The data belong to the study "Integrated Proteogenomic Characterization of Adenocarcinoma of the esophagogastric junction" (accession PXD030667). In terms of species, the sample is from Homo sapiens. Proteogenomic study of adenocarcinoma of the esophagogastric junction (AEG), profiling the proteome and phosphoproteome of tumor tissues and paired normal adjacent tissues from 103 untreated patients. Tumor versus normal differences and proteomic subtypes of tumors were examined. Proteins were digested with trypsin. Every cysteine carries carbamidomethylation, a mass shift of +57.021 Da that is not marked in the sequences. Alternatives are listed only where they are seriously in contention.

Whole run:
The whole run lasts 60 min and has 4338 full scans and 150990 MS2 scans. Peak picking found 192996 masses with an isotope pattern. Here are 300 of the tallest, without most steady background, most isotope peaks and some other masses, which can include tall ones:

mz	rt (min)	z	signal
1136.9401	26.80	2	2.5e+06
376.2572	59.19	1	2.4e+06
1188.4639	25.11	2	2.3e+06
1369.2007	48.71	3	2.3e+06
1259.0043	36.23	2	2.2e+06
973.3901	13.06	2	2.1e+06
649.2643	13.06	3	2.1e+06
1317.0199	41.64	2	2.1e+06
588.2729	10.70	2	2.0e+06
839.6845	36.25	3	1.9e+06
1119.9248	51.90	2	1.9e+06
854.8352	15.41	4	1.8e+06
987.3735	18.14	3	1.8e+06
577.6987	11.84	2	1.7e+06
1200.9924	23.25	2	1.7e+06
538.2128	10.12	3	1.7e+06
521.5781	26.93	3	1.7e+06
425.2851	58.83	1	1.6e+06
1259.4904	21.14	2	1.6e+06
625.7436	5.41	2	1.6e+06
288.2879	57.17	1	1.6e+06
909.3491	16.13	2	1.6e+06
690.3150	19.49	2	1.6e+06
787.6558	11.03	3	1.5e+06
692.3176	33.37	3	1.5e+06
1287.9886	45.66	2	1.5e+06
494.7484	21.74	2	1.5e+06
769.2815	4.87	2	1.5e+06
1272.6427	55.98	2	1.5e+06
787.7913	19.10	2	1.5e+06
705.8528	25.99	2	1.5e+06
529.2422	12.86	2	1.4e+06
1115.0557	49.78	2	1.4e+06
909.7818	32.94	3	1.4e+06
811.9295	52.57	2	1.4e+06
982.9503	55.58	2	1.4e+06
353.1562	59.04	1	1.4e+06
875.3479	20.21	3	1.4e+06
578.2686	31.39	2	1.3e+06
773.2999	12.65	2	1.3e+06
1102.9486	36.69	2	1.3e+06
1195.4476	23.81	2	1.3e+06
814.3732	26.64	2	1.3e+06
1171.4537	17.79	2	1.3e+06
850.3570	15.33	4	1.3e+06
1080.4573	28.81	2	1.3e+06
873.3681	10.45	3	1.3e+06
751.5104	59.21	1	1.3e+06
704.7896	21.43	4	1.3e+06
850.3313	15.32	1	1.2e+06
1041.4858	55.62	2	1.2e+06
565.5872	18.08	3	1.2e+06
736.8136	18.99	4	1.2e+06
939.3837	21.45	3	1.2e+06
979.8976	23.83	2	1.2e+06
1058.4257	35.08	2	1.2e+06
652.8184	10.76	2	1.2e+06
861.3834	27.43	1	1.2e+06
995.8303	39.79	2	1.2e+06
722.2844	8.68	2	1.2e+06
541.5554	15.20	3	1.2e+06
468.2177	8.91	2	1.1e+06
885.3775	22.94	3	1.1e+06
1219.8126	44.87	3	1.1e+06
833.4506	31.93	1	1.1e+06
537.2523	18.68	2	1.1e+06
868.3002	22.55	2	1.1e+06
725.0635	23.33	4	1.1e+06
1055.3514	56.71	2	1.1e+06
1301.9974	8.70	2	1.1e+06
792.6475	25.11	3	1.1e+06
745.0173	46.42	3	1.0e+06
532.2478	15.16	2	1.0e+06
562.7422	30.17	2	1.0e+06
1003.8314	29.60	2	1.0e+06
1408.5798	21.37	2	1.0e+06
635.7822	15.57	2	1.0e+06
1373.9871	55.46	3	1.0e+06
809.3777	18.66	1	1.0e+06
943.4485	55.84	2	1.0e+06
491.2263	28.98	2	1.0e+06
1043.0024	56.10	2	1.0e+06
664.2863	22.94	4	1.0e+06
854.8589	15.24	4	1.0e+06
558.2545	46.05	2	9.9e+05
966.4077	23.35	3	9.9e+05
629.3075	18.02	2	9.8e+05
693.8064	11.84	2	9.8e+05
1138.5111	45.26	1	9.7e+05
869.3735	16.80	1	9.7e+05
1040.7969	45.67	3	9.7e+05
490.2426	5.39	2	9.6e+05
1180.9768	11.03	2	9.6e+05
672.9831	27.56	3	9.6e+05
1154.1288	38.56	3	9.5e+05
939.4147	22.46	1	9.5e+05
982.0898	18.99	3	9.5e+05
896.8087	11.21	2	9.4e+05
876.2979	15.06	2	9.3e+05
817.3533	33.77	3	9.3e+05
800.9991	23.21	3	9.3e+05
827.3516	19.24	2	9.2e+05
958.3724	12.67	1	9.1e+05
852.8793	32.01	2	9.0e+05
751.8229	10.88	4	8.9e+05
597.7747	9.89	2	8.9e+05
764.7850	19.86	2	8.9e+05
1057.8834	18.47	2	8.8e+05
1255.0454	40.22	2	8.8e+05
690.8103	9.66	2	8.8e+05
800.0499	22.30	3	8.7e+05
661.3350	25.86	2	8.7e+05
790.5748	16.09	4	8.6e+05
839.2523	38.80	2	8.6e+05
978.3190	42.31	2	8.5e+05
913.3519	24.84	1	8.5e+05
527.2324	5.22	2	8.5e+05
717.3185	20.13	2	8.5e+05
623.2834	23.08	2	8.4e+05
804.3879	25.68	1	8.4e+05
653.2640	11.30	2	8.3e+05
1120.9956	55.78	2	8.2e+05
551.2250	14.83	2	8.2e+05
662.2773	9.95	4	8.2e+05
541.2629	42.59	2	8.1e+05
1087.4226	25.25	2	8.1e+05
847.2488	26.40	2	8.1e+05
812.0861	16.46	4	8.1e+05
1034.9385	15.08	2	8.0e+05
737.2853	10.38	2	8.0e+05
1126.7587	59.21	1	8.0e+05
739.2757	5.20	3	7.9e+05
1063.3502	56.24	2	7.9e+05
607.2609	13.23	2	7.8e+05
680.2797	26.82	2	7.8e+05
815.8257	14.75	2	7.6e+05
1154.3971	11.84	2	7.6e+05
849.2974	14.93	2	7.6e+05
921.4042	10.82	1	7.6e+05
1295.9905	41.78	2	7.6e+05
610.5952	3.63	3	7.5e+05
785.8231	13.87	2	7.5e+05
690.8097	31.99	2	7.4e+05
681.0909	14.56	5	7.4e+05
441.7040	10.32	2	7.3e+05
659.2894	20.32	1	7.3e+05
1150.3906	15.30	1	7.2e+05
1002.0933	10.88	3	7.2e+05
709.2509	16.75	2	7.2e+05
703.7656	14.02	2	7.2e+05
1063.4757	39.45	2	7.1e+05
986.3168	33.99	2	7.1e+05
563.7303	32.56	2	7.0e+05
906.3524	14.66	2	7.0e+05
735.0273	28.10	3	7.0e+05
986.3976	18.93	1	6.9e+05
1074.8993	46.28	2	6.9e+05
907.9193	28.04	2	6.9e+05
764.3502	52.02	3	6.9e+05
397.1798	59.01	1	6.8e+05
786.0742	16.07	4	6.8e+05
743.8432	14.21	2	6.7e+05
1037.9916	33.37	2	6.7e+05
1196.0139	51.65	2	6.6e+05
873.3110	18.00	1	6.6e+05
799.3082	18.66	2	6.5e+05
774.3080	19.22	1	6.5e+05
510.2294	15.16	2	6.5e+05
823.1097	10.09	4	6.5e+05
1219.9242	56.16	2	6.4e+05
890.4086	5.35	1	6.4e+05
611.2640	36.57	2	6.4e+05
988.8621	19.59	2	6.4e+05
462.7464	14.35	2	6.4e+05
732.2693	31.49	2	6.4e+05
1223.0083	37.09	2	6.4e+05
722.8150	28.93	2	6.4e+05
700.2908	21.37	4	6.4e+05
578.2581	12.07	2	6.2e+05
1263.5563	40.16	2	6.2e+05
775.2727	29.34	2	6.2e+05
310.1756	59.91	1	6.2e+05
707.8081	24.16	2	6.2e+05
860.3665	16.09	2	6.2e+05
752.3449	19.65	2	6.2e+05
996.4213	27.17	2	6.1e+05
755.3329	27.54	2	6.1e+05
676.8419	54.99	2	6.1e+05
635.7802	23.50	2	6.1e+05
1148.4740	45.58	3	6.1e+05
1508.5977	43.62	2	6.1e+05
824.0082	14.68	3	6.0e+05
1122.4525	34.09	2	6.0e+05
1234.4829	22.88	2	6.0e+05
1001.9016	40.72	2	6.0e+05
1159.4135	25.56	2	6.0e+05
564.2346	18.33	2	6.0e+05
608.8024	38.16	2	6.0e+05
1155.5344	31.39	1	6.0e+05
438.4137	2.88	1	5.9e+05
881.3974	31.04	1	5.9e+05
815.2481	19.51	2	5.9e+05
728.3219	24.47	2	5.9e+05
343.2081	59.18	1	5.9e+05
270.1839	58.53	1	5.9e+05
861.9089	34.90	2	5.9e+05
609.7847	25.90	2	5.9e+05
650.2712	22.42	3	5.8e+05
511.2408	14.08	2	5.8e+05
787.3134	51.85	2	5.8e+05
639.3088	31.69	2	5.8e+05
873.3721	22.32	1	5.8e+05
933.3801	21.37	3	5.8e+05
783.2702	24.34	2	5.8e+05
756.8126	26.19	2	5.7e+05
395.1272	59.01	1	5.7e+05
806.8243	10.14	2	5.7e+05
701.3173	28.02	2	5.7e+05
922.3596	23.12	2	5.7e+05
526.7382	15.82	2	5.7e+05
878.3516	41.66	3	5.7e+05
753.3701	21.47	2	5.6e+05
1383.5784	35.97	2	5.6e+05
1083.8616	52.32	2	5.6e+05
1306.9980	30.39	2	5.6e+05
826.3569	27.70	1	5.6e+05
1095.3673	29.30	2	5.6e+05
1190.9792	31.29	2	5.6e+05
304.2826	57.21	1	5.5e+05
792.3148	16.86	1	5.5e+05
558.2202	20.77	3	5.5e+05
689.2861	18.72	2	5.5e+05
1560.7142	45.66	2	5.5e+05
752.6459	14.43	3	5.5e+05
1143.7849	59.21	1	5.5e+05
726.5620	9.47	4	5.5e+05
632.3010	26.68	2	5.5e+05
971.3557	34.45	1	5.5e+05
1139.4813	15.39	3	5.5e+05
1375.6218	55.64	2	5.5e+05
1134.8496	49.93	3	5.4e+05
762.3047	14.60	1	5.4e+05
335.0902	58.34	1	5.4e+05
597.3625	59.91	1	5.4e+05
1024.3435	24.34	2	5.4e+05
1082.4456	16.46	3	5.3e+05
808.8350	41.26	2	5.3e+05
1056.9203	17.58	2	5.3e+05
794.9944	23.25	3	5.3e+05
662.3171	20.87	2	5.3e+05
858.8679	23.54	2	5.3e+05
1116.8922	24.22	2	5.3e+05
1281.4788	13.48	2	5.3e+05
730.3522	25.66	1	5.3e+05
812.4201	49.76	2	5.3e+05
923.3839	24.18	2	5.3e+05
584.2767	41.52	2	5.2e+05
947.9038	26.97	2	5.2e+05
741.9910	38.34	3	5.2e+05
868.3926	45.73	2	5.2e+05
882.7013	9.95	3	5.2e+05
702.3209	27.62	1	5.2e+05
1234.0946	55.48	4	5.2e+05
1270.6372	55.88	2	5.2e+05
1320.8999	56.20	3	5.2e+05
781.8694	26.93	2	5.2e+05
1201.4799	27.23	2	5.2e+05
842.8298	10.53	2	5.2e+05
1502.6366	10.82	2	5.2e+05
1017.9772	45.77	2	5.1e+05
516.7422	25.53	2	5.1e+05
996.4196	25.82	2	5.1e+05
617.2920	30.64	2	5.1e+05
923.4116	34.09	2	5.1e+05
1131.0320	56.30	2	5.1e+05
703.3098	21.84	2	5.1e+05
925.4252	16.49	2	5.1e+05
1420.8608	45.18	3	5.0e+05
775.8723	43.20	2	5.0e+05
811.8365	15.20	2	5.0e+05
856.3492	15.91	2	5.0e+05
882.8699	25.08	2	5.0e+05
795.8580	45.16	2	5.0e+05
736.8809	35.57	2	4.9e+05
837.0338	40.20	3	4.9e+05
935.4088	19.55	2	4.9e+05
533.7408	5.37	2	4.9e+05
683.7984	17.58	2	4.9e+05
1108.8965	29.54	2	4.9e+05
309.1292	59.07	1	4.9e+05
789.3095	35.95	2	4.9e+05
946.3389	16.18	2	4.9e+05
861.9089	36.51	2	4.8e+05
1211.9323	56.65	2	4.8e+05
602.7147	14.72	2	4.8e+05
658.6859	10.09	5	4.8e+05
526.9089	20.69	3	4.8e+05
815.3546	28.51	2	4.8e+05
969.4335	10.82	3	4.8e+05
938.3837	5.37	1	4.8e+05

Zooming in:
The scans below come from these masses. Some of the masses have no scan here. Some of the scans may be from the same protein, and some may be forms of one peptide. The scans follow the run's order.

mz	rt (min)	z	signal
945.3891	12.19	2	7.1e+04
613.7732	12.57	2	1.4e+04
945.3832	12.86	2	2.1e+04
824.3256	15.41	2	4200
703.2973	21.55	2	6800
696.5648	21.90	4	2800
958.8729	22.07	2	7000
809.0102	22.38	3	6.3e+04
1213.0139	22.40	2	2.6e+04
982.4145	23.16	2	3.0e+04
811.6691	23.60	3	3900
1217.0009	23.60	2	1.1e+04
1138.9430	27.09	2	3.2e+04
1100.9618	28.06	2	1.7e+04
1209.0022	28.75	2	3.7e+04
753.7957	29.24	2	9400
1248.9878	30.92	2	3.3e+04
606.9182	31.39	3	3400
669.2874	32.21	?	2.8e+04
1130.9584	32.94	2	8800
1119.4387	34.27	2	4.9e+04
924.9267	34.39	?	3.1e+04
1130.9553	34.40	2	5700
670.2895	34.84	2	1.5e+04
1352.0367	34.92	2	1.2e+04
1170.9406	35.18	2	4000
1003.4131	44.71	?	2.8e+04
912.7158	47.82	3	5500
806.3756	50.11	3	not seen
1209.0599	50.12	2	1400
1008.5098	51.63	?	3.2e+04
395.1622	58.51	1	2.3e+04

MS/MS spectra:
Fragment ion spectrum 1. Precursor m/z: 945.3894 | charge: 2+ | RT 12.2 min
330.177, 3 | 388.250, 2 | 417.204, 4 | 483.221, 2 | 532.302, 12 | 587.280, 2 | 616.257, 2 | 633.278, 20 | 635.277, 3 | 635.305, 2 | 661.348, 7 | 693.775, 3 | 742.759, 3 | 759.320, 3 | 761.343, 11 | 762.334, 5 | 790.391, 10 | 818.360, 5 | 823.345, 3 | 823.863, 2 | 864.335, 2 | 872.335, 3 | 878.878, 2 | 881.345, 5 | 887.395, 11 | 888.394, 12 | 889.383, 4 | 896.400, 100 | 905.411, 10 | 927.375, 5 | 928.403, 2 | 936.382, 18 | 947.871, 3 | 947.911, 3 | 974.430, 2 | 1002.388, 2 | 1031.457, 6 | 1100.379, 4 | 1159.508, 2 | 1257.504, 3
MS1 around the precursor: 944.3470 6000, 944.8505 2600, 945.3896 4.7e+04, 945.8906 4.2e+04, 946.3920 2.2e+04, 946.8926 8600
Explained peaks: 388.250 [y3 +LQK] | 532.302 [y5 +GS] | 661.348 [y6 +E] | 790.391 [y7 +E] | 905.411 [y8 +D] | 1257.504 [y11 +QGS(ph)] | 881.345 [y16^2] | 330.177 [b3 +KNS] | 417.204 [b4 +S] | 633.278 [b6 +TD] | 761.343 [b7 +Q] | 818.360 [b8 +G] | 1100.379 [b10 +S(ph)D] | 872.335 [b16^2] | 888.394 [y8-NH3] | 974.430 [y9-H3PO4] | 1031.457 [y10-H3PO4] | 1159.508 [y11-H3PO4] | 616.257 [b6-NH3] | 887.395 [b9-H3PO4] | 1002.388 [b10-H3PO4] | 742.759 [b14-H2O^2] | 759.320 [b15-H3PO4^2] | 823.345 [b16-H3PO4^2] | 896.400 [parent-H3PO4^2] | 936.382 [parent-H2O^2]
Peptide matches:
#1 KNSSTDQGS(ph)DEEGSLQK: high

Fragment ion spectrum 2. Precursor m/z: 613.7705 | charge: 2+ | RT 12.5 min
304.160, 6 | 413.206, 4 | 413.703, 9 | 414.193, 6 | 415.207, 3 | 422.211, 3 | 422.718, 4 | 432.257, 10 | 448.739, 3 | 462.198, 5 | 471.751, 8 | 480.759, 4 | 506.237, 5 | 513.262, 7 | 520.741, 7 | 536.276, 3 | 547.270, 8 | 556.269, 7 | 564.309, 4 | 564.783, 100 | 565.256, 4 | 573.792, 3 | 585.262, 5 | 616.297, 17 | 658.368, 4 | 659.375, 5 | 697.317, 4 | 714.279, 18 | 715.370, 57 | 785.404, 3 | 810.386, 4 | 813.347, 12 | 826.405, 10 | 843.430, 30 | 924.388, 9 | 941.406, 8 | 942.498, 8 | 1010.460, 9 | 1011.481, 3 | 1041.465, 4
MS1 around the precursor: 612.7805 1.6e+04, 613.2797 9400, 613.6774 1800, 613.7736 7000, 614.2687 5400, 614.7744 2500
Explained peaks: 304.160 [y2 +ER] | 432.257 [y3 +K] | 714.279 [y5 +S(ph)D] | 813.347 [y6 +V] | 941.406 [y7 +Q] | 520.741 [y8^2 +V] | 585.262 [y9^2 +E] | 414.193 [b4] | 513.262 [b5 +V] | 462.198 [b8^2 +S(ph)DK] | 616.297 [y5-H3PO4] | 715.370 [y6-H3PO4] | 843.430 [y7-H3PO4] | 924.388 [y7-NH3] | 942.498 [y8-H3PO4] | 471.751 [y8-H3PO4^2] | 536.276 [y9-H3PO4^2] | 697.317 [b7-H3PO4] | 413.206 [b8-H3PO4^2] | 564.783 [parent-H3PO4^2]
Peptide matches:
#1 GEVQVS(ph)DKER: high

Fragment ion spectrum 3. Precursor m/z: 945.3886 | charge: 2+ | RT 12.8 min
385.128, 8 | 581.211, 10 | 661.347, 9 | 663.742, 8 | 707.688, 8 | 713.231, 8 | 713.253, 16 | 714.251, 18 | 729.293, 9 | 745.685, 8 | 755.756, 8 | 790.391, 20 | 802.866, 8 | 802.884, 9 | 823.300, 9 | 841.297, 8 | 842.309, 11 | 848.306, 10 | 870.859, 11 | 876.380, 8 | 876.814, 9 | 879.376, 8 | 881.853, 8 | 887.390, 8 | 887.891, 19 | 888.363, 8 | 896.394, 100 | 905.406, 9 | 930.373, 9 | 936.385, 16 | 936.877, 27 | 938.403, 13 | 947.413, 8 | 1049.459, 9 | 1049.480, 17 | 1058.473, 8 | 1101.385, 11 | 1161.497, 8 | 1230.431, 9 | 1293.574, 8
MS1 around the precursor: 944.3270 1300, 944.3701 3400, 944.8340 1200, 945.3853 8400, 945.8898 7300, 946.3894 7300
Explained peaks: 661.347 [y6] | 790.391 [y7 +E] | 905.406 [y8 +D] | 1049.480 [y10 +GS] | 713.253 [b6] | 841.297 [b7 +Q] | 823.300 [b7-H2O] | 887.390 [b9-H3PO4] | 896.394 [parent-H3PO4^2] | 936.385 [parent-H2O^2] | 936.877 [parent-NH3^2]
Peptide matches:
#1 KNSS(ph)TDQGSDEEGSLQK: low
#2 KNS(ph)STDQGSDEEGSLQK: very low
#3 KNSST(ph)DQGSDEEGSLQK: very low

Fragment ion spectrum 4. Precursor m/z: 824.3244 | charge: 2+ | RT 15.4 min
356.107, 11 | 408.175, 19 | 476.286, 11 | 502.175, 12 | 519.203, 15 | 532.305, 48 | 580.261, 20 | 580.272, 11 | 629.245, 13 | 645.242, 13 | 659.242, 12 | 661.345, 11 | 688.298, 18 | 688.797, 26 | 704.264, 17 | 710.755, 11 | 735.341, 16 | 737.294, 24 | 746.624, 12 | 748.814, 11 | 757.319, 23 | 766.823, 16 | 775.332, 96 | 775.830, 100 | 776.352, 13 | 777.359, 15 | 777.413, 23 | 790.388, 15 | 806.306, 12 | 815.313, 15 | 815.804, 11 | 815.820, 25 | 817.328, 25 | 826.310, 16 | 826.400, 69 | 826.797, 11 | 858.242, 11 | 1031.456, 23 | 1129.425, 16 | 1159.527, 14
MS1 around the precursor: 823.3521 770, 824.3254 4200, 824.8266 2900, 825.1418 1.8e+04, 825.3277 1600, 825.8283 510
Relative to scan 1, the neutral mass is about 242.13 Da lighter. The peaks in common include scan 1's y5, y6 and y7. Shifted by that mass: that scan's b7 to 519.203 (b5 here), b10 to 858.242 (b8 here).
Explained peaks: 532.305 [y5] | 661.345 [y6 +E] | 790.388 [y7 +E] | 1129.425 [y10 +GS(ph)D] | 629.245 [y11^2 +Q] | 737.294 [y13^2 +TD] | 519.203 [b5] | 858.242 [b8 +GS(ph)D] | 1031.456 [y10-H3PO4] | 1159.527 [y11-H3PO4] | 580.261 [y11-H3PO4^2] | 688.298 [y13-H3PO4^2] | 502.175 [b5-NH3] | 645.242 [b7-H3PO4] | 775.332 [parent-H3PO4^2] | 815.313 [parent-H2O^2] | 815.804 [parent-NH3^2] | 688.797 [y13-H3PO4^2+i] | 775.830 [parent-H3PO4^2+i] | 815.820 [parent-H2O^2+i]
Peptide matches:
#1 SSTDQGS(ph)DEEGSLQK: high

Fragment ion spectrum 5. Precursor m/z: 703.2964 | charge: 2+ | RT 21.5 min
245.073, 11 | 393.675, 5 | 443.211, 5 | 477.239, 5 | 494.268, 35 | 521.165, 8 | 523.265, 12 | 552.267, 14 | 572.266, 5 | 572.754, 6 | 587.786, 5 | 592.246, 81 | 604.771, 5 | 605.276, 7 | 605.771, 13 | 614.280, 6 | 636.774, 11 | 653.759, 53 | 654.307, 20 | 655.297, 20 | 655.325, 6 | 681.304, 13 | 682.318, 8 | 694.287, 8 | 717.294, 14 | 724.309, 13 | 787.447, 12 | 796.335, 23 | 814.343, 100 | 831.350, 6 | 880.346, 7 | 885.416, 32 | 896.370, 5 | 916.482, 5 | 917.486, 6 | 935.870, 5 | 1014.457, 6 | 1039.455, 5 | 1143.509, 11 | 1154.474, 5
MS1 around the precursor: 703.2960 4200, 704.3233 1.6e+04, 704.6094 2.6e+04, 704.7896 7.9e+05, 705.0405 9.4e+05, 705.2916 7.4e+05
Explained peaks: 521.165 [y4] | 717.294 [y6 +PV] | 814.343 [y7 +P] | 1039.455 [y9 +PQ] | 592.246 [b5] | 393.675 [b7^2 +PP] | 885.416 [b8 +V] | 443.211 [b8^2] | 1014.457 [b9 +E] | 1143.509 [b10 +E] | 636.774 [b11^2 +E] | 245.073 [y2-H2O] | 796.335 [y7-H2O] | 494.268 [b5-H3PO4] | 787.447 [b8-H3PO4] | 916.482 [b9-H3PO4] | 523.265 [b10-H3PO4^2] | 587.786 [b11-H3PO4^2] | 654.307 [parent-H3PO4^2] | 694.287 [parent-H2O^2] | 552.267 [int. PPVEE] | 681.304 [int. PPVEEE] | 917.486 [b9-H3PO4+i]
Peptide matches:
#1 AKS(ph)PQPPVEEED: high

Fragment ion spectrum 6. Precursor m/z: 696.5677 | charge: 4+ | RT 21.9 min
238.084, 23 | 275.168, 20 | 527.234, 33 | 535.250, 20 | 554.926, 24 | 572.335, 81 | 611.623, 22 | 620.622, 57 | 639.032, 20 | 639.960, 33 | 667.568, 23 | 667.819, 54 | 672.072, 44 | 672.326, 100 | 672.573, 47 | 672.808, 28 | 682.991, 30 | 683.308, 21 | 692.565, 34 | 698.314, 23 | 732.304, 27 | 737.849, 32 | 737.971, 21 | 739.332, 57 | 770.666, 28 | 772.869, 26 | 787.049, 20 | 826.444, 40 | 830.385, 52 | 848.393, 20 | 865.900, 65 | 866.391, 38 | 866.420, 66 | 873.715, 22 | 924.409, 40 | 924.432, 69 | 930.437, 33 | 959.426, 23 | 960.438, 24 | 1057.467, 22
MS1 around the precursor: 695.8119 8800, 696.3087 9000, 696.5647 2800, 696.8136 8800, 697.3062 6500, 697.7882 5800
Explained peaks: 275.168 [y2 +QK] | 572.335 [y5 +PLS] | 739.332 [y6 +S(ph)] | 924.409 [y8 +GQ] | 527.234 [y9^2 +E] | 866.391 [y24^3] | 772.869 [b15^2] | 830.385 [b16^2 +D] | 865.900 [b17^2 +A] | 930.437 [b18^2 +E] | 620.622 [b18^3] | 737.971 [b21^3 +GQS(ph)] | 826.444 [y8-H3PO4] | 1057.467 [b21-H3PO4^2] | 672.072 [parent-H3PO4^4] | 672.326 [parent-H3PO4^4+i] | 672.573 [parent-H3PO4^4+2i]
Peptide matches:
#1 DAAAHLQTSHKPSAEDAEGQS(ph)PLSQK: fairly high

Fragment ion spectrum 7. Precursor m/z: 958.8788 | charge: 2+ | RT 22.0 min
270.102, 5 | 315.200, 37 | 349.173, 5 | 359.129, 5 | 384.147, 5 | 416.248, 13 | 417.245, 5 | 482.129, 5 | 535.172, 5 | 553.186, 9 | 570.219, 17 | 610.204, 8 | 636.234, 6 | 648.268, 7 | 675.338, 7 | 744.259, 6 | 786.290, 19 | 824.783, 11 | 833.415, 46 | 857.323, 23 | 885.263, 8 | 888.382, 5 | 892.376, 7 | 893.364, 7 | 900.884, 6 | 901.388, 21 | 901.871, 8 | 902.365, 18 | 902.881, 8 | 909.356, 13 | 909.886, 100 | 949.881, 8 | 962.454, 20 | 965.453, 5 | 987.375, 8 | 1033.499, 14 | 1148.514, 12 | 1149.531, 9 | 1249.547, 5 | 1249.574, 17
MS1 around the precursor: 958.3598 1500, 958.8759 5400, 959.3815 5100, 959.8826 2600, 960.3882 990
Explained peaks: 315.200 [y3 +PAK] | 416.248 [y4 +T] | 675.338 [y6 +QM] | 833.415 [y8 +GT] | 962.454 [y9 +E] | 1033.499 [y10 +A] | 1148.514 [y11 +D] | 1249.574 [y12 +T] | 482.129 [b4] | 270.102 [b3-H3PO4] | 384.147 [b4-H3PO4] | 570.219 [b6-H3PO4] | 786.290 [b8-H3PO4] | 857.323 [b9-H3PO4] | 909.886 [parent-H3PO4^2] | 949.881 [parent-H2O^2]
Peptide matches:
#1 AS(ph)ENGETDAEGTQMTPAK: high

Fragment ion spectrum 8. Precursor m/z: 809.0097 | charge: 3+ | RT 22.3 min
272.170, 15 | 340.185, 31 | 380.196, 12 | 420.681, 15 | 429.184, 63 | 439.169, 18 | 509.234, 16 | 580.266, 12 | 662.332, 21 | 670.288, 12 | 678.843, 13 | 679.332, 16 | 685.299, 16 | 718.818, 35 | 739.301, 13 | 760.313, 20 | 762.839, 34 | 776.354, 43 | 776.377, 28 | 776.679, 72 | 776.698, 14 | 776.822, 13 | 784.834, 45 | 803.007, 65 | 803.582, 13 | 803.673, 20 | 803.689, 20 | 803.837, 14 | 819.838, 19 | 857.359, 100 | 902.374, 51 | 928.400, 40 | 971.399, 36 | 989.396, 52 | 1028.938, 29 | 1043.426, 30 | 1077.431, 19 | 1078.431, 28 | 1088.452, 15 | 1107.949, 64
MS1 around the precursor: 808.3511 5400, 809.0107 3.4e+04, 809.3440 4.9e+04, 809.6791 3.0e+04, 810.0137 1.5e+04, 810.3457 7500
Explained peaks: 272.170 [y2 +PR] | 439.169 [y3 +S(ph)] | 760.313 [y6 +PSH] | 857.359 [y7 +P] | 429.184 [y7^2] | 928.400 [y8 +A] | 670.288 [y12^2] | 718.818 [y13^2 +P] | 819.838 [y15^2 +DS] | 971.399 [y18^2 +SSE] | 1043.426 [y20^2 +GS] | 1107.949 [y21^2 +E] | 340.185 [b3 +PLE] | 902.374 [b9] | 989.396 [b10 +S] | 1077.431 [b21^2] | 662.332 [y6-H3PO4] | 380.196 [y7-H3PO4^2] | 776.354 [parent-H3PO4^3] | 803.007 [parent-H2O^3] | 509.234 [int. PPEGQ] | 580.266 [int. PPEGQA]
Peptide matches:
#1 PLEGSSSEDSPPEGQAPPSHS(ph)PR: fairly high
#2 PLEGSSSEDSPPEGQAPPS(ph)HSPR: very low

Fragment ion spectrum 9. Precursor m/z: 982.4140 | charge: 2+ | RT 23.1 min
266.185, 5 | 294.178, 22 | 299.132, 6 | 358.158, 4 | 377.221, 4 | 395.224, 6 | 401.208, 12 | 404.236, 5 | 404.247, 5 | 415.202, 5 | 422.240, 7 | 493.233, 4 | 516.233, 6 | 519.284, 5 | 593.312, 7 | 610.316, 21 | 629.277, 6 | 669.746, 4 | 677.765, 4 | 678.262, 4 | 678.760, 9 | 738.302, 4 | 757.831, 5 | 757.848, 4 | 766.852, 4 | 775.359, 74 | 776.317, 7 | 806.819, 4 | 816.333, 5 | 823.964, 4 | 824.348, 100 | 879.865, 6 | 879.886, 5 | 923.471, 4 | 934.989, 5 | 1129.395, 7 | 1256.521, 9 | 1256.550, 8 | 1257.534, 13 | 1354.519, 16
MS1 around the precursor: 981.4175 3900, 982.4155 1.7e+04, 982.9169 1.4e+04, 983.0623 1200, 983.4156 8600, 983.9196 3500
Explained peaks: 1129.395 [y10] | 1354.519 [y12 +PQ] | 677.765 [y12^2] | 824.348 [y15^2 +PPV] | 610.316 [b6] | 401.208 [y4-H3PO4] | 516.233 [y5-H3PO4] | 1256.550 [y12-H3PO4] | 775.359 [y15-H3PO4^2] | 879.865 [y16-NH3^2] | 299.132 [b3-H2O] | 493.233 [b5-H2O] | 294.178 [int. PPV] | 422.240 [int. QPPV] | 678.262 [y12^2+i]
Peptide matches:
#1 TSQPPVPQGEAEEDS(ph)QGK: fairly high

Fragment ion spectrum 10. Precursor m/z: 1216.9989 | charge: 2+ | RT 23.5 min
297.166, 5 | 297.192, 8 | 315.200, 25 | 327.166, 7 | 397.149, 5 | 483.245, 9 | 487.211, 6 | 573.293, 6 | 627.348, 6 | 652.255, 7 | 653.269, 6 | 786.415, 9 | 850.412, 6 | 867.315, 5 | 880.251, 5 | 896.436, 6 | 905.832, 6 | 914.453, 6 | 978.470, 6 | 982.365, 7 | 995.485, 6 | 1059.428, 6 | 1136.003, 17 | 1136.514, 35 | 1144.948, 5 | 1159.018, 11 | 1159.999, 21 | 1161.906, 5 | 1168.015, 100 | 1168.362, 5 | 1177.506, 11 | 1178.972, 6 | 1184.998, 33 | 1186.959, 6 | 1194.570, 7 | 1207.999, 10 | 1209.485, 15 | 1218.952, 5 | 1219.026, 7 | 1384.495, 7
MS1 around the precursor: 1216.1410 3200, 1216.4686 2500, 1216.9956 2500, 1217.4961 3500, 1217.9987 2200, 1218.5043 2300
Explained peaks: 315.200 [y3 +PAK] | 978.470 [y9] | 652.255 [b5] | 982.365 [b8 +SEN] | 1384.495 [b12] | 297.192 [y3-H2O] | 914.453 [y9-CH4SO] | 297.166 [b3-H3PO4] | 483.245 [b4-H3PO4] | 1059.428 [b20-H3PO4^2] | 1168.015 [parent-H3PO4^2] | 1184.998 [parent-CH4SO^2] | 1207.999 [parent-H2O^2]
Peptide matches:
#1 RAS(ph)WASENGETDAEGTQM(ox)TPAK: fairly high

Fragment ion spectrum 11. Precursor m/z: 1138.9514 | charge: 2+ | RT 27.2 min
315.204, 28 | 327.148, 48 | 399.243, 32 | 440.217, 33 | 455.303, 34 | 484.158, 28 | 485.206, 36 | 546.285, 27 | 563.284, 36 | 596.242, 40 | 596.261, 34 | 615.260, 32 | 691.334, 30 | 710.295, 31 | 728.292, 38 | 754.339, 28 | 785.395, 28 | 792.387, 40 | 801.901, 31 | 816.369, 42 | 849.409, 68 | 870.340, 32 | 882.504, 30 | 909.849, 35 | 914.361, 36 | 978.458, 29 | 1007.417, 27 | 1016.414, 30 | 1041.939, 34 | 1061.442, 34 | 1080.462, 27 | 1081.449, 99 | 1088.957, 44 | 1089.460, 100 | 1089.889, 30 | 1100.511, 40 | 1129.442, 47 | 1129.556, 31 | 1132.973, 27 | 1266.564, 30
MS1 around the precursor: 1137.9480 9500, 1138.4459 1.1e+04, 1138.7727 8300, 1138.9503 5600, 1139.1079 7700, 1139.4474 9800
Explained peaks: 315.204 [y3 +PAK] | 563.284 [y5 +M(ox)T] | 691.334 [y6 +Q] | 792.387 [y7 +T] | 849.409 [y8 +G] | 978.458 [y9 +E] | 1100.511 [y11-CH4SO] | 327.148 [b3-H2O] | 485.206 [b5-H3PO4] | 728.292 [b7-H3PO4] | 914.361 [b9-H3PO4]
Peptide matches:
#1 ASWAS(ph)ENGETDAEGTQM(ox)TPAK: low
#2 AS(ph)WASENGETDAEGTQM(ox)TPAK: very low
#3 ASWASENGET(ph)DAEGTQM(ox)TPAK: very low

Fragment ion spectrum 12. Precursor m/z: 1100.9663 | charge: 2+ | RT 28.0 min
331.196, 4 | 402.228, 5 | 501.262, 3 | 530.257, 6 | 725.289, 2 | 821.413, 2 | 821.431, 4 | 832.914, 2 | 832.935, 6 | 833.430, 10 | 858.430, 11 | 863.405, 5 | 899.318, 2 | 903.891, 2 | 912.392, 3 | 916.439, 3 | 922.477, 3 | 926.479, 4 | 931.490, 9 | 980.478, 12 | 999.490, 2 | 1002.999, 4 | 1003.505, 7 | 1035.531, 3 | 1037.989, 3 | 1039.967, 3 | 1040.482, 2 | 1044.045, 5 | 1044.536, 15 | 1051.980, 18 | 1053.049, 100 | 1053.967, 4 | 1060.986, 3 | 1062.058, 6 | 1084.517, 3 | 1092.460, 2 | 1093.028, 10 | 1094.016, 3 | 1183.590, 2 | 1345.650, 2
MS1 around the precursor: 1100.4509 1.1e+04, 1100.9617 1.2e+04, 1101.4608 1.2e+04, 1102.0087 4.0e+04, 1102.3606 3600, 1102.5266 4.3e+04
Explained peaks: 331.196 [y3 +PSK] | 402.228 [y4 +A] | 1051.980 [parent-H3PO4^2] | 1092.460 [parent-NH3^2]
Peptide matches:
#1 AGVRPSSSGS(ph)AWEACSEAPSK: very low
#2 AGVRPSSSGSAWEACS(ph)EAPSK: very low
#3 AGVRPSSS(ph)GSAWEACSEAPSK: very low
#4 AGVRPSS(ph)SGSAWEACSEAPSK: very low

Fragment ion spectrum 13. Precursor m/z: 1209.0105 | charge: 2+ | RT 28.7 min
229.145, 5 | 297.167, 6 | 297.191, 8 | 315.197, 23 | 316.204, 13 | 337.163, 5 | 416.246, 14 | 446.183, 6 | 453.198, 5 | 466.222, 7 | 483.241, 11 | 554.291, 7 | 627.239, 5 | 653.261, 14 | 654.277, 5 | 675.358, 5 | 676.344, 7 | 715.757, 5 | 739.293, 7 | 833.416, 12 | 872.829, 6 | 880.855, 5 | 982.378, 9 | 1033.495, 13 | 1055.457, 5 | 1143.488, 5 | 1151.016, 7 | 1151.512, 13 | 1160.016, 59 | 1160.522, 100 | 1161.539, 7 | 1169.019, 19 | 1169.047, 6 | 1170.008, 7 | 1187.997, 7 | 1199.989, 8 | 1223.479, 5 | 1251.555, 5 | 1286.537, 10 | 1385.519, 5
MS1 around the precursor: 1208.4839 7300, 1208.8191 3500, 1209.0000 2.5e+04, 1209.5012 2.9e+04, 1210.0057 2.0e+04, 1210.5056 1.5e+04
Against scan 7, the neutral mass is about 500.26 Da heavier. Recurring here: scan 7's y3, y4, y8 and y10. Moved by the same mass: that scan's b4 to 982.378 (b8 here).
Explained peaks: 315.197 [y3 +PAK] | 416.246 [y4 +T] | 675.358 [y6 +QM] | 833.416 [y8 +GT] | 1033.495 [y10 +AE] | 739.293 [b6] | 982.378 [b8 +EN] | 297.191 [y3-H2O] | 297.167 [b3-H3PO4] | 483.241 [b4-H3PO4] | 554.291 [b5-H3PO4] | 1286.537 [b12-H3PO4] | 1160.016 [parent-H3PO4^2] | 1199.989 [parent-H2O^2] | 1160.522 [parent-H3PO4^2+i]
Peptide matches:
#1 RAS(ph)WASENGETDAEGTQMTPAK: fairly high
#2 RASWAS(ph)ENGETDAEGTQMTPAK: very low

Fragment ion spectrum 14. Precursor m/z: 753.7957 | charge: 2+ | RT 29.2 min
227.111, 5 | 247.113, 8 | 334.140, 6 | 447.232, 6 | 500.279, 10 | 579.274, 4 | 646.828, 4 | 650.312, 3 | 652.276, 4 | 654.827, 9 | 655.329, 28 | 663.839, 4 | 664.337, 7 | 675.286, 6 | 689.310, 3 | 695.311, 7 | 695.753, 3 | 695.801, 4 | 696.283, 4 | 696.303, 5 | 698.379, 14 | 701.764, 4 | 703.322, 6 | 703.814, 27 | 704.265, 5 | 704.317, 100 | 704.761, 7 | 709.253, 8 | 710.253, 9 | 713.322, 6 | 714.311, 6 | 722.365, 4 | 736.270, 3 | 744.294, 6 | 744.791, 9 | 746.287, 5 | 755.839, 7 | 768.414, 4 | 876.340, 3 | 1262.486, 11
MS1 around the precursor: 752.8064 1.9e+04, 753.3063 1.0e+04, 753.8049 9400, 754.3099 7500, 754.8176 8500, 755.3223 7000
Explained peaks: 447.232 [y3 +NWK] | 722.365 [y5 +FQ] | 1262.486 [b10-H3PO4] | 744.791 [parent-H2O^2]
Peptide matches:
#1 GRS(ph)CEDFQNWK: fairly high

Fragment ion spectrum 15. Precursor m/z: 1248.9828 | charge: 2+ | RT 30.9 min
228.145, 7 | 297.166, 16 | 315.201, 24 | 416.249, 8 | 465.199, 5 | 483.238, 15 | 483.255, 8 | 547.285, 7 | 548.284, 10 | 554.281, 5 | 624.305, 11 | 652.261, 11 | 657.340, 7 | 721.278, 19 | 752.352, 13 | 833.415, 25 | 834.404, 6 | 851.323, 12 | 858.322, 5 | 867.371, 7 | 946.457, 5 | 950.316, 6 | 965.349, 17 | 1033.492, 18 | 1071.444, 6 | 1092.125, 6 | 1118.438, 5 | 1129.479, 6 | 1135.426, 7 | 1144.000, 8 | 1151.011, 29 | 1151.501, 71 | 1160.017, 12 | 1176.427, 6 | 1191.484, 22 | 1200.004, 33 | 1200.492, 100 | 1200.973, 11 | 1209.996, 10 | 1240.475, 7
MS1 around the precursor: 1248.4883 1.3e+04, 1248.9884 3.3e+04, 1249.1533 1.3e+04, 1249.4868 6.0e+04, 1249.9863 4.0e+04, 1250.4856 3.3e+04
Relative to scan 13, this peptide measures about 79.94 Da heavier. Shared peaks include that scan's y3, y4, y8 and y10.
Explained peaks: 315.201 [y3 +PAK] | 416.249 [y4 +T] | 547.285 [y5 +M] | 833.415 [y8 +GTQ] | 1033.492 [y10 +AE] | 1135.426 [y20^2] | 228.145 [b2 +RA] | 652.261 [b5 +S(ph)WA] | 657.340 [y6-H2O] | 297.166 [b3-H3PO4] | 483.238 [b4-H3PO4] | 554.281 [b5-H3PO4] | 721.278 [b6-H3PO4] | 1200.004 [parent-H3PO4^2] | 1240.475 [parent-NH3^2]
Peptide matches:
#1 RAS(ph)WAS(ph)ENGETDAEGTQMTPAK: medium
#2 RAS(ph)WASENGET(ph)DAEGTQMTPAK: very low

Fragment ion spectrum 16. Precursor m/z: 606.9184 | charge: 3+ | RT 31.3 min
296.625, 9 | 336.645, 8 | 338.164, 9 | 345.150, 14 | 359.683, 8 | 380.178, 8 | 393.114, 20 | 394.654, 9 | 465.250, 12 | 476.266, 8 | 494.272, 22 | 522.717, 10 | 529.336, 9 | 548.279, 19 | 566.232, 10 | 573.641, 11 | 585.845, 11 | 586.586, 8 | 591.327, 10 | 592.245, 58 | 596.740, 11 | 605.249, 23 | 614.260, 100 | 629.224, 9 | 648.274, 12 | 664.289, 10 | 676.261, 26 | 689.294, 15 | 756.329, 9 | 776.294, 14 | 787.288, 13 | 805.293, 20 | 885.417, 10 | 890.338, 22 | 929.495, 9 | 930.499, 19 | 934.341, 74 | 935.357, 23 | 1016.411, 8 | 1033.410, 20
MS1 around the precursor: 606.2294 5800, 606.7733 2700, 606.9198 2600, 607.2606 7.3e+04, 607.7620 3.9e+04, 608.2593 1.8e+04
Compared with scan 5, this peptide measures about 413.16 Da heavier. Recurring here: scan 5's b5 and b8. Moved by the same mass: that scan's y4 to 934.341 (y7 here).
Explained peaks: 676.261 [y5] | 805.293 [y6 +E] | 934.341 [y7 +E] | 1033.410 [y8 +V] | 614.260 [y10^2 +PP] | 592.245 [b5] | 296.625 [b5^2] | 689.294 [b6 +P] | 345.150 [b6^2] | 885.417 [b8 +PV] | 787.288 [y6-H2O] | 605.249 [y10-H2O^2] | 494.272 [b5-H3PO4] | 591.327 [b6-H3PO4] | 336.645 [b6-NH3^2] | 393.114 [int. S(ph)PQ]
Peptide matches:
#1 AKS(ph)PQPPVEEEDEHF: fairly high

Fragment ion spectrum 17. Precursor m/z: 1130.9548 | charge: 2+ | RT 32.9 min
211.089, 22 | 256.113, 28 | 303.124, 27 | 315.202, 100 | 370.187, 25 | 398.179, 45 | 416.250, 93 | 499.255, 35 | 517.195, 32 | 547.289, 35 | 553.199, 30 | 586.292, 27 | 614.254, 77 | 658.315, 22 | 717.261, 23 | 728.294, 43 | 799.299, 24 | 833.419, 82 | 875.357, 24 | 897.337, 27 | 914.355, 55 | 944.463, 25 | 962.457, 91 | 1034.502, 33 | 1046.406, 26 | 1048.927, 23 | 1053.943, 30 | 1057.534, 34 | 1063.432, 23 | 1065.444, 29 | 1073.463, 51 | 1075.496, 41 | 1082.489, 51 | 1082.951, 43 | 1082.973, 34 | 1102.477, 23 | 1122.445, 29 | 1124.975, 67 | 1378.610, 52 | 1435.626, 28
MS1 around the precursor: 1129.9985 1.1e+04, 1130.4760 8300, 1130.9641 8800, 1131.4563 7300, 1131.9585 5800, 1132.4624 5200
Against scan 13, this peptide measures about 156.11 Da lighter. Shared peaks include that scan's y3, y4 and y8.
Explained peaks: 315.202 [y3 +PAK] | 416.250 [y4 +T] | 547.289 [y5 +M] | 833.419 [y8 +GTQ] | 962.457 [y9 +E] | 1378.610 [y13] | 1435.626 [y14 +G] | 658.315 [y6-NH3] | 398.179 [b4-H3PO4] | 614.254 [b6-H3PO4] | 728.294 [b7-H3PO4] | 914.355 [b9-H3PO4] | 1122.445 [parent-NH3^2]
Peptide matches:
#1 AS(ph)WASENGETDAEGTQMTPAK: medium
#2 ASWAS(ph)ENGETDAEGTQMTPAK: very low

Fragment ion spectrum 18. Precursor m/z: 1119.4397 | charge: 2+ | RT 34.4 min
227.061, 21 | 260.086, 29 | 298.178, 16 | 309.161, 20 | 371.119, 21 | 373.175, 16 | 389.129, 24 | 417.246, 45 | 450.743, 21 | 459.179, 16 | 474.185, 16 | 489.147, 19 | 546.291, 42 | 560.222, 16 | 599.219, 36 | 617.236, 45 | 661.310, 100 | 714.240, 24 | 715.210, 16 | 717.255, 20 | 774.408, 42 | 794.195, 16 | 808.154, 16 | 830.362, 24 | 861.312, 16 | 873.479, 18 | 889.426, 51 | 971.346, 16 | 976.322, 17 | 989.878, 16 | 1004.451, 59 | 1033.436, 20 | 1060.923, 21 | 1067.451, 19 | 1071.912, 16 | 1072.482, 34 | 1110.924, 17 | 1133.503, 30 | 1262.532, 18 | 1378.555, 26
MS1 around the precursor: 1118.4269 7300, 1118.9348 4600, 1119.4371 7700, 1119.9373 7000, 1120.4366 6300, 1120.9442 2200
Explained peaks: 417.246 [y5] | 546.291 [y6 +E] | 661.310 [y7 +D] | 774.408 [y8 +L] | 889.426 [y9 +D] | 1004.451 [y10 +D] | 1133.503 [y11 +E] | 1262.532 [y12 +E] | 989.878 [y18^2] | 260.086 [b3 +DGS] | 373.175 [b4 +L] | 617.236 [b6 +ED] | 861.312 [b8 +DE] | 976.322 [b9 +D] | 1110.924 [parent-NH3^2] | 489.147 [int. EDDE]
Peptide matches:
#1 DGSLEDDEDEEDDLDEGVGGK: high

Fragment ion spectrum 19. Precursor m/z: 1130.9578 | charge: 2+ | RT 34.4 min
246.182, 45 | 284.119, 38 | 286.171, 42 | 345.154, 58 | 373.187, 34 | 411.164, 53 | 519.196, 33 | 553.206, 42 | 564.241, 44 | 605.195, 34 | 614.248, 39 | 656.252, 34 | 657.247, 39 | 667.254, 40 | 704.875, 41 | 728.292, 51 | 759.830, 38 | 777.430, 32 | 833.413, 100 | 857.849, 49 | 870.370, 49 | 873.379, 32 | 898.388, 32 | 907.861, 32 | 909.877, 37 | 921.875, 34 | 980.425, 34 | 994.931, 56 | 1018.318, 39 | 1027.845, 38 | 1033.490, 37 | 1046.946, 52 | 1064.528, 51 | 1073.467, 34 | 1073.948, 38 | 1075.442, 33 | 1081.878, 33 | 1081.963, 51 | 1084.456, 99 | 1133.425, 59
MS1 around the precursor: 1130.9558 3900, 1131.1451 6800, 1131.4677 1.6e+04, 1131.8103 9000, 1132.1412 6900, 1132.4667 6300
Explained peaks: 833.413 [y8] | 1033.490 [y10 +AE] | 345.154 [b3 +ASW] | 909.877 [y18-H3PO4^2] | 614.248 [b6-H3PO4] | 728.292 [b7-H3PO4] | 1081.963 [parent-H3PO4^2]
Peptide matches:
#1 ASWAS(ph)ENGETDAEGTQMTPAK: medium
#2 ASWASENGET(ph)DAEGTQMTPAK: very low

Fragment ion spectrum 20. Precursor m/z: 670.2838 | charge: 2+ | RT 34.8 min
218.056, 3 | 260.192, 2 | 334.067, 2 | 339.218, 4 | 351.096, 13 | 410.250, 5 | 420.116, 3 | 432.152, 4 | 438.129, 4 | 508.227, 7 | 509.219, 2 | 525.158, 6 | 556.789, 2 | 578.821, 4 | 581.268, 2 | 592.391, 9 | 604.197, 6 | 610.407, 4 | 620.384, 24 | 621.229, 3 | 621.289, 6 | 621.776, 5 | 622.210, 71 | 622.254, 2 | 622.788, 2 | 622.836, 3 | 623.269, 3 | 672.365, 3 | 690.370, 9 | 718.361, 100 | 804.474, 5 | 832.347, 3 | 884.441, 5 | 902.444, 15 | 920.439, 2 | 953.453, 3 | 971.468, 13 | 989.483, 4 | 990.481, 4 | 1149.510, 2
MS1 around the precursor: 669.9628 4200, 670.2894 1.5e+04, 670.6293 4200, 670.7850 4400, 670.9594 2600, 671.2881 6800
Explained peaks: 351.096 [y3 +CGD] | 438.129 [y4 +S] | 525.158 [y5 +S] | 622.210 [y6 +P] | 832.347 [y8 +PL] | 508.227 [b4] | 718.361 [b6 +PL] | 902.444 [b8 +PS] | 989.483 [b9 +S] | 1149.510 [b10 +C] | 420.116 [y4-H2O] | 604.197 [y6-H2O] | 339.218 [b3-H3PO4] | 410.250 [b4-H3PO4] | 620.384 [b6-H3PO4] | 804.474 [b8-H3PO4] | 884.441 [b8-H2O] | 971.468 [b9-H2O] | 690.370 [a6] | 218.056 [int. CG] | 432.152 [int. PSSC] | 990.481 [b9+i]
Peptide matches:
#1 RLS(ph)APLPSSCGD: high

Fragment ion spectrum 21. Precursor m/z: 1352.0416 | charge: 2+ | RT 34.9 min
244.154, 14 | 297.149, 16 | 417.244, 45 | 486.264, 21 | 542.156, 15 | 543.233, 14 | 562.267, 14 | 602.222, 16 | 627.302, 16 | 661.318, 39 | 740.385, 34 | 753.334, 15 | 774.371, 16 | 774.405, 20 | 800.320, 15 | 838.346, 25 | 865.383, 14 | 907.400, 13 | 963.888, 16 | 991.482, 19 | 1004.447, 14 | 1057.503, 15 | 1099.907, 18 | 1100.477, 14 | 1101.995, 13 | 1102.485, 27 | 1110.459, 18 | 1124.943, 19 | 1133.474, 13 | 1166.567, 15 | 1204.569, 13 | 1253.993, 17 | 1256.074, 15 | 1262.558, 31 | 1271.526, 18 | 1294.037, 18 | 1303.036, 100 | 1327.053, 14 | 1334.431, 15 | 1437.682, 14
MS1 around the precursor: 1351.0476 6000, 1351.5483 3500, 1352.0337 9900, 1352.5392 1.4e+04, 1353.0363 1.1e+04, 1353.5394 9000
Against scan 18, the neutral mass is about 465.20 Da heavier. The peaks in common include scan 18's y5, y7, y8, y10 and y12.
Explained peaks: 417.244 [y5] | 661.318 [y7 +DE] | 774.405 [y8 +L] | 1004.447 [y10 +DD] | 1133.474 [y11 +E] | 1262.558 [y12 +E] | 627.302 [b7-H3PO4] | 740.385 [b8-H3PO4] | 1303.036 [parent-H3PO4^2]
Peptide matches:
#1 S(ph)LGKDGSLEDDEDEEDDLDEGVGGK: medium
#2 SLGKDGS(ph)LEDDEDEEDDLDEGVGGK: very low

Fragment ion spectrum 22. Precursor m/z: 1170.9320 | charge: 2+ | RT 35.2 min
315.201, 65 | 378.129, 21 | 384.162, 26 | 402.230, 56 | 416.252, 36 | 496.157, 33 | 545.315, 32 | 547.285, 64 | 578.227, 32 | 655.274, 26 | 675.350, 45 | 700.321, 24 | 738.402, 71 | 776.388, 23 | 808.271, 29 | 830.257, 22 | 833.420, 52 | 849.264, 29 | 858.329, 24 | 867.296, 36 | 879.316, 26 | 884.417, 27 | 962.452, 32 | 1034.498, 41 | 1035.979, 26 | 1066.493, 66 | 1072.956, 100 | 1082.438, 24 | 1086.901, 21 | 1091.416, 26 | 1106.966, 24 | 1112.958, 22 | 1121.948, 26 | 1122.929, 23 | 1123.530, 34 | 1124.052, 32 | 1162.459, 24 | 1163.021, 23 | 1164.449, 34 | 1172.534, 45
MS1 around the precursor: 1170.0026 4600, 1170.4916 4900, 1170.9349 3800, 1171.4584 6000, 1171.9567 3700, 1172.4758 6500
Explained peaks: 315.201 [y3 +PAK] | 416.252 [y4 +T] | 547.285 [y5 +M] | 675.350 [y6 +Q] | 776.388 [y7 +T] | 833.420 [y8 +G] | 962.452 [y9 +E] | 496.157 [b4] | 808.271 [b7-H3PO4] | 1121.948 [parent-H3PO4^2]
Peptide matches:
#1 AS(ph)WAS(ph)ENGETDAEGTQMTPAK: low
#2 AS(ph)WASENGET(ph)DAEGTQMTPAK: low

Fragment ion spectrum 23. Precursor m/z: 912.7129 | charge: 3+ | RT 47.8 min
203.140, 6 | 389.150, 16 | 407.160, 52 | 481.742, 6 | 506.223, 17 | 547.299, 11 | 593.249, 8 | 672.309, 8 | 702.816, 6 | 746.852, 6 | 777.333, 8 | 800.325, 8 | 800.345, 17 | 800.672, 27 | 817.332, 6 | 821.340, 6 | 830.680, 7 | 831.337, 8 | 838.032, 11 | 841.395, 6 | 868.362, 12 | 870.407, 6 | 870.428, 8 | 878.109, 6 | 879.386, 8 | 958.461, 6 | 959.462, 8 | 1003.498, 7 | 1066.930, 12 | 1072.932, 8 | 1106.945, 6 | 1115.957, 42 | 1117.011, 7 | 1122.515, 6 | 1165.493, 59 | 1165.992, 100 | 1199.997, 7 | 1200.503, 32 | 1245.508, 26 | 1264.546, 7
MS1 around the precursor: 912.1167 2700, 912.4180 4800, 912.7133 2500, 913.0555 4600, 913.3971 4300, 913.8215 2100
Explained peaks: 407.160 [y3 +CLD] | 506.223 [y4 +V] | 1072.932 [y18^2] | 1115.957 [b19^2] | 1165.493 [b20^2 +V] | 1245.508 [b21^2 +C] | 389.150 [y3-H2O] | 1106.945 [b19-H2O^2] | 1165.992 [b20^2+i]
Peptide matches:
#1 AKS(ph)PQPPVEEEDEHFDDTVVCLD: low

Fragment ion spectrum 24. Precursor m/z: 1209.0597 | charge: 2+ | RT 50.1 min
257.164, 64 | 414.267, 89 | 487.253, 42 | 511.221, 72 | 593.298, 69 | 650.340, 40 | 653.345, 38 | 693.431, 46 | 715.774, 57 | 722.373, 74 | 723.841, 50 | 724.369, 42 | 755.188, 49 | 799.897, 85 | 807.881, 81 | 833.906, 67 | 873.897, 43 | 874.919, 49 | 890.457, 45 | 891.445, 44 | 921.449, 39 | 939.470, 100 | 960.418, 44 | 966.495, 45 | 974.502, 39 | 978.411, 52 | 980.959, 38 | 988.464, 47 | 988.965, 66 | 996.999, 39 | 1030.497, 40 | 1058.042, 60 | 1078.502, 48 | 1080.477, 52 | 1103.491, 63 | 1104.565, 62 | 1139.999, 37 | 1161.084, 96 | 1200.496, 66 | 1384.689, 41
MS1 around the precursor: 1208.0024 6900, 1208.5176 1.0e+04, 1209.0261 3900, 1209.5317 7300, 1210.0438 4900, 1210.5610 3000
Explained peaks: 653.345 [b6] | 414.267 [y4-H3PO4] | 833.906 [y15-H3PO4^2] | 873.897 [y15-H2O^2] | 890.457 [y16-H3PO4^2] | 974.502 [y18-H3PO4^2] | 722.373 [b7-H2O]
Peptide matches:
#1 IEEAPLSPSENDHPEFIVS(ph)VK: low

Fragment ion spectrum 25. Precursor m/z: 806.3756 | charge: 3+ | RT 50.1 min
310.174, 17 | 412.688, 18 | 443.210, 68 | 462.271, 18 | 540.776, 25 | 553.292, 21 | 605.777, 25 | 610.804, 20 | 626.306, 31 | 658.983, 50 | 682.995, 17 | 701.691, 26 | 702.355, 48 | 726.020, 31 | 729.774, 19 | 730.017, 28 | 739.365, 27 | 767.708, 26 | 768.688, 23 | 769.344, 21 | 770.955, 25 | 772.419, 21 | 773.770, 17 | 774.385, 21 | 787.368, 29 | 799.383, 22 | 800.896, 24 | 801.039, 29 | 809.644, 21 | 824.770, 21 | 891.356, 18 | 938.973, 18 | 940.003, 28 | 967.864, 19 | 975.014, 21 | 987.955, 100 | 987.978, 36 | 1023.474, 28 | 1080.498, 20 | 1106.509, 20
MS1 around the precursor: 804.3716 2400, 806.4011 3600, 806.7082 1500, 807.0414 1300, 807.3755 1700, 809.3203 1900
Explained peaks: 799.383 [y14^2] | 987.955 [y17^2 +PLS(ph)] | 1023.474 [y18^2 +A] | 768.688 [y20^3 +EE] | 443.210 [b4] | 938.973 [y17-H3PO4^2]
Peptide matches:
#1 IEEAPLS(ph)PSENDHPEFIVSVK: low
#2 IEEAPLSPSENDHPEFIVS(ph)VK: very low

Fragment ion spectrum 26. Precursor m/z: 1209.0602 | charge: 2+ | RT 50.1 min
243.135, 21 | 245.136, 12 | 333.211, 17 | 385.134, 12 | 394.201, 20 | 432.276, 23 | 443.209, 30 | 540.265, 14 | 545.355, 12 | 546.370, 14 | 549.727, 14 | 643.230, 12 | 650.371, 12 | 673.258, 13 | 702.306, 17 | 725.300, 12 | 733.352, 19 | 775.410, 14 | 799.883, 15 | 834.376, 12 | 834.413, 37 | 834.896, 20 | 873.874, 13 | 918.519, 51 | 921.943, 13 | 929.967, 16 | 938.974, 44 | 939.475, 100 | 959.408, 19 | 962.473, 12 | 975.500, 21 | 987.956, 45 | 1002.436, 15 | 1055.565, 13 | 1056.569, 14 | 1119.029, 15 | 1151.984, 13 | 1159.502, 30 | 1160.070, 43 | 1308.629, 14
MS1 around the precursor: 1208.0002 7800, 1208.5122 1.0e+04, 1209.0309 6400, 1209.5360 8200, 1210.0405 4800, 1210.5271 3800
Explained peaks: 333.211 [y3 +SVK] | 432.276 [y4 +V] | 545.355 [y5 +I] | 918.519 [y8 +PEF] | 1055.565 [y9 +H] | 987.956 [y17^2] | 243.135 [b2 +IE] | 443.209 [b4 +EA] | 540.265 [b5 +P] | 873.874 [y15-H2O^2] | 938.974 [y17-H3PO4^2] | 1160.070 [parent-H3PO4^2] | 1056.569 [y9+i]
Peptide matches:
#1 IEEAPLSPS(ph)ENDHPEFIVSVK: low
#2 IEEAPLS(ph)PSENDHPEFIVSVK: very low

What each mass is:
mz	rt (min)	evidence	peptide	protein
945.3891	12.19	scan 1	KNSSTDQGS(ph)DEEGSLQK	GTF3C1
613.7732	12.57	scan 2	GEVQVS(ph)DKER	SBDS
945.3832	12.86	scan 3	KNSS(ph)TDQGSDEEGSLQK (site uncertain)	GTF3C1
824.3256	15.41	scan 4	SSTDQGS(ph)DEEGSLQK	GTF3C1
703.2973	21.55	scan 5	AKS(ph)PQPPVEEED	HNRNPU
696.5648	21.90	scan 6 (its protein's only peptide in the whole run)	DAAAHLQTSHKPSAEDAEGQS(ph)PLSQK	NRBF2 (rests on one peptide)
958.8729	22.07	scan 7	AS(ph)ENGETDAEGTQMTPAK	GTF3C1
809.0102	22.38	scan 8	PLEGSSSEDSPPEGQAPPSHS(ph)PR (site uncertain)	GTF3C1
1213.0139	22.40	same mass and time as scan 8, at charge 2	PLEGSSSEDSPPEGQAPPSHS(ph)PR (site uncertain)	GTF3C1
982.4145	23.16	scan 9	TSQPPVPQGEAEEDS(ph)QGK	GTF3C1
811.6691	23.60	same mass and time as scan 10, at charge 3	RAS(ph)WASENGETDAEGTQM(ox)TPAK	GTF3C1
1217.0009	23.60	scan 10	RAS(ph)WASENGETDAEGTQM(ox)TPAK	GTF3C1
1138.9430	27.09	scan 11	ASWAS(ph)ENGETDAEGTQM(ox)TPAK (site uncertain)	GTF3C1
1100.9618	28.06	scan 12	AGVRPSSSGS(ph)AWEACSEAPSK (only a guess)	GTF3C1, if the peptide is right
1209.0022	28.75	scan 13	RAS(ph)WASENGETDAEGTQMTPAK (site uncertain)	GTF3C1
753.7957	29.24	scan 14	GRS(ph)CEDFQNWK	RNF31
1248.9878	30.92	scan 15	RAS(ph)WAS(ph)ENGETDAEGTQMTPAK (site uncertain)	GTF3C1
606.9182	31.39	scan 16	AKS(ph)PQPPVEEEDEHF	HNRNPU
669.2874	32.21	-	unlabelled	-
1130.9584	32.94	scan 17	AS(ph)WASENGETDAEGTQMTPAK (site uncertain)	GTF3C1
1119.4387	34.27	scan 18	DGSLEDDEDEEDDLDEGVGGK	GTF3C1
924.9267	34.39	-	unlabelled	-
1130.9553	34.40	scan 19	ASWAS(ph)ENGETDAEGTQMTPAK (site uncertain)	GTF3C1
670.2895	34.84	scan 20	RLS(ph)APLPSSCGD	RNF31
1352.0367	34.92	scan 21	S(ph)LGKDGSLEDDEDEEDDLDEGVGGK (site uncertain)	GTF3C1
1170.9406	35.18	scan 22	AS(ph)WAS(ph)ENGETDAEGTQMTPAK (site uncertain)	GTF3C1
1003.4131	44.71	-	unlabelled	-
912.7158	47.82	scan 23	AKS(ph)PQPPVEEEDEHFDDTVVCLD (uncertain)	HNRNPU, if the peptide is right
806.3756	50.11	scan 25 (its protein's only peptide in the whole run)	IEEAPLS(ph)PSENDHPEFIVSVK (only a guess)	XBP1, if the peptide is right (rests on one peptide)
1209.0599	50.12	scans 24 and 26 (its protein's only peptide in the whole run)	IEEAPLSPS(ph)ENDHPEFIVSVK (site uncertain)	XBP1 (rests on one peptide)
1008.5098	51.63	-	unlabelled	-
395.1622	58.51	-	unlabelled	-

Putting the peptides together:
- Scans 1, 3, 4, 7, 8, 9, 10, 11, 13, 15, 17, 18, 19, 21 and 22: 9 peptides of General transcription factor 3C polypeptide 1 (GTF3C1, Q12789). These scans cover residues 725-742, 1060-1076, 1605-1629, 1836-1858 and 1863-1884 of its 2109 residues. Scan 12 may belong here too.
- Scans 5 and 16: 2 peptides of Heterogeneous nuclear ribonucleoprotein U (HNRNPU, Q00839). These scans cover residues 269-283 of its 825 residues. Scan 23 may belong here too.
- Scans 14 and 20: 2 peptides of E3 ubiquitin-protein ligase RNF31 (RNF31, Q96EP0). These scans cover residues 464-475 and 838-848 of its 1072 residues.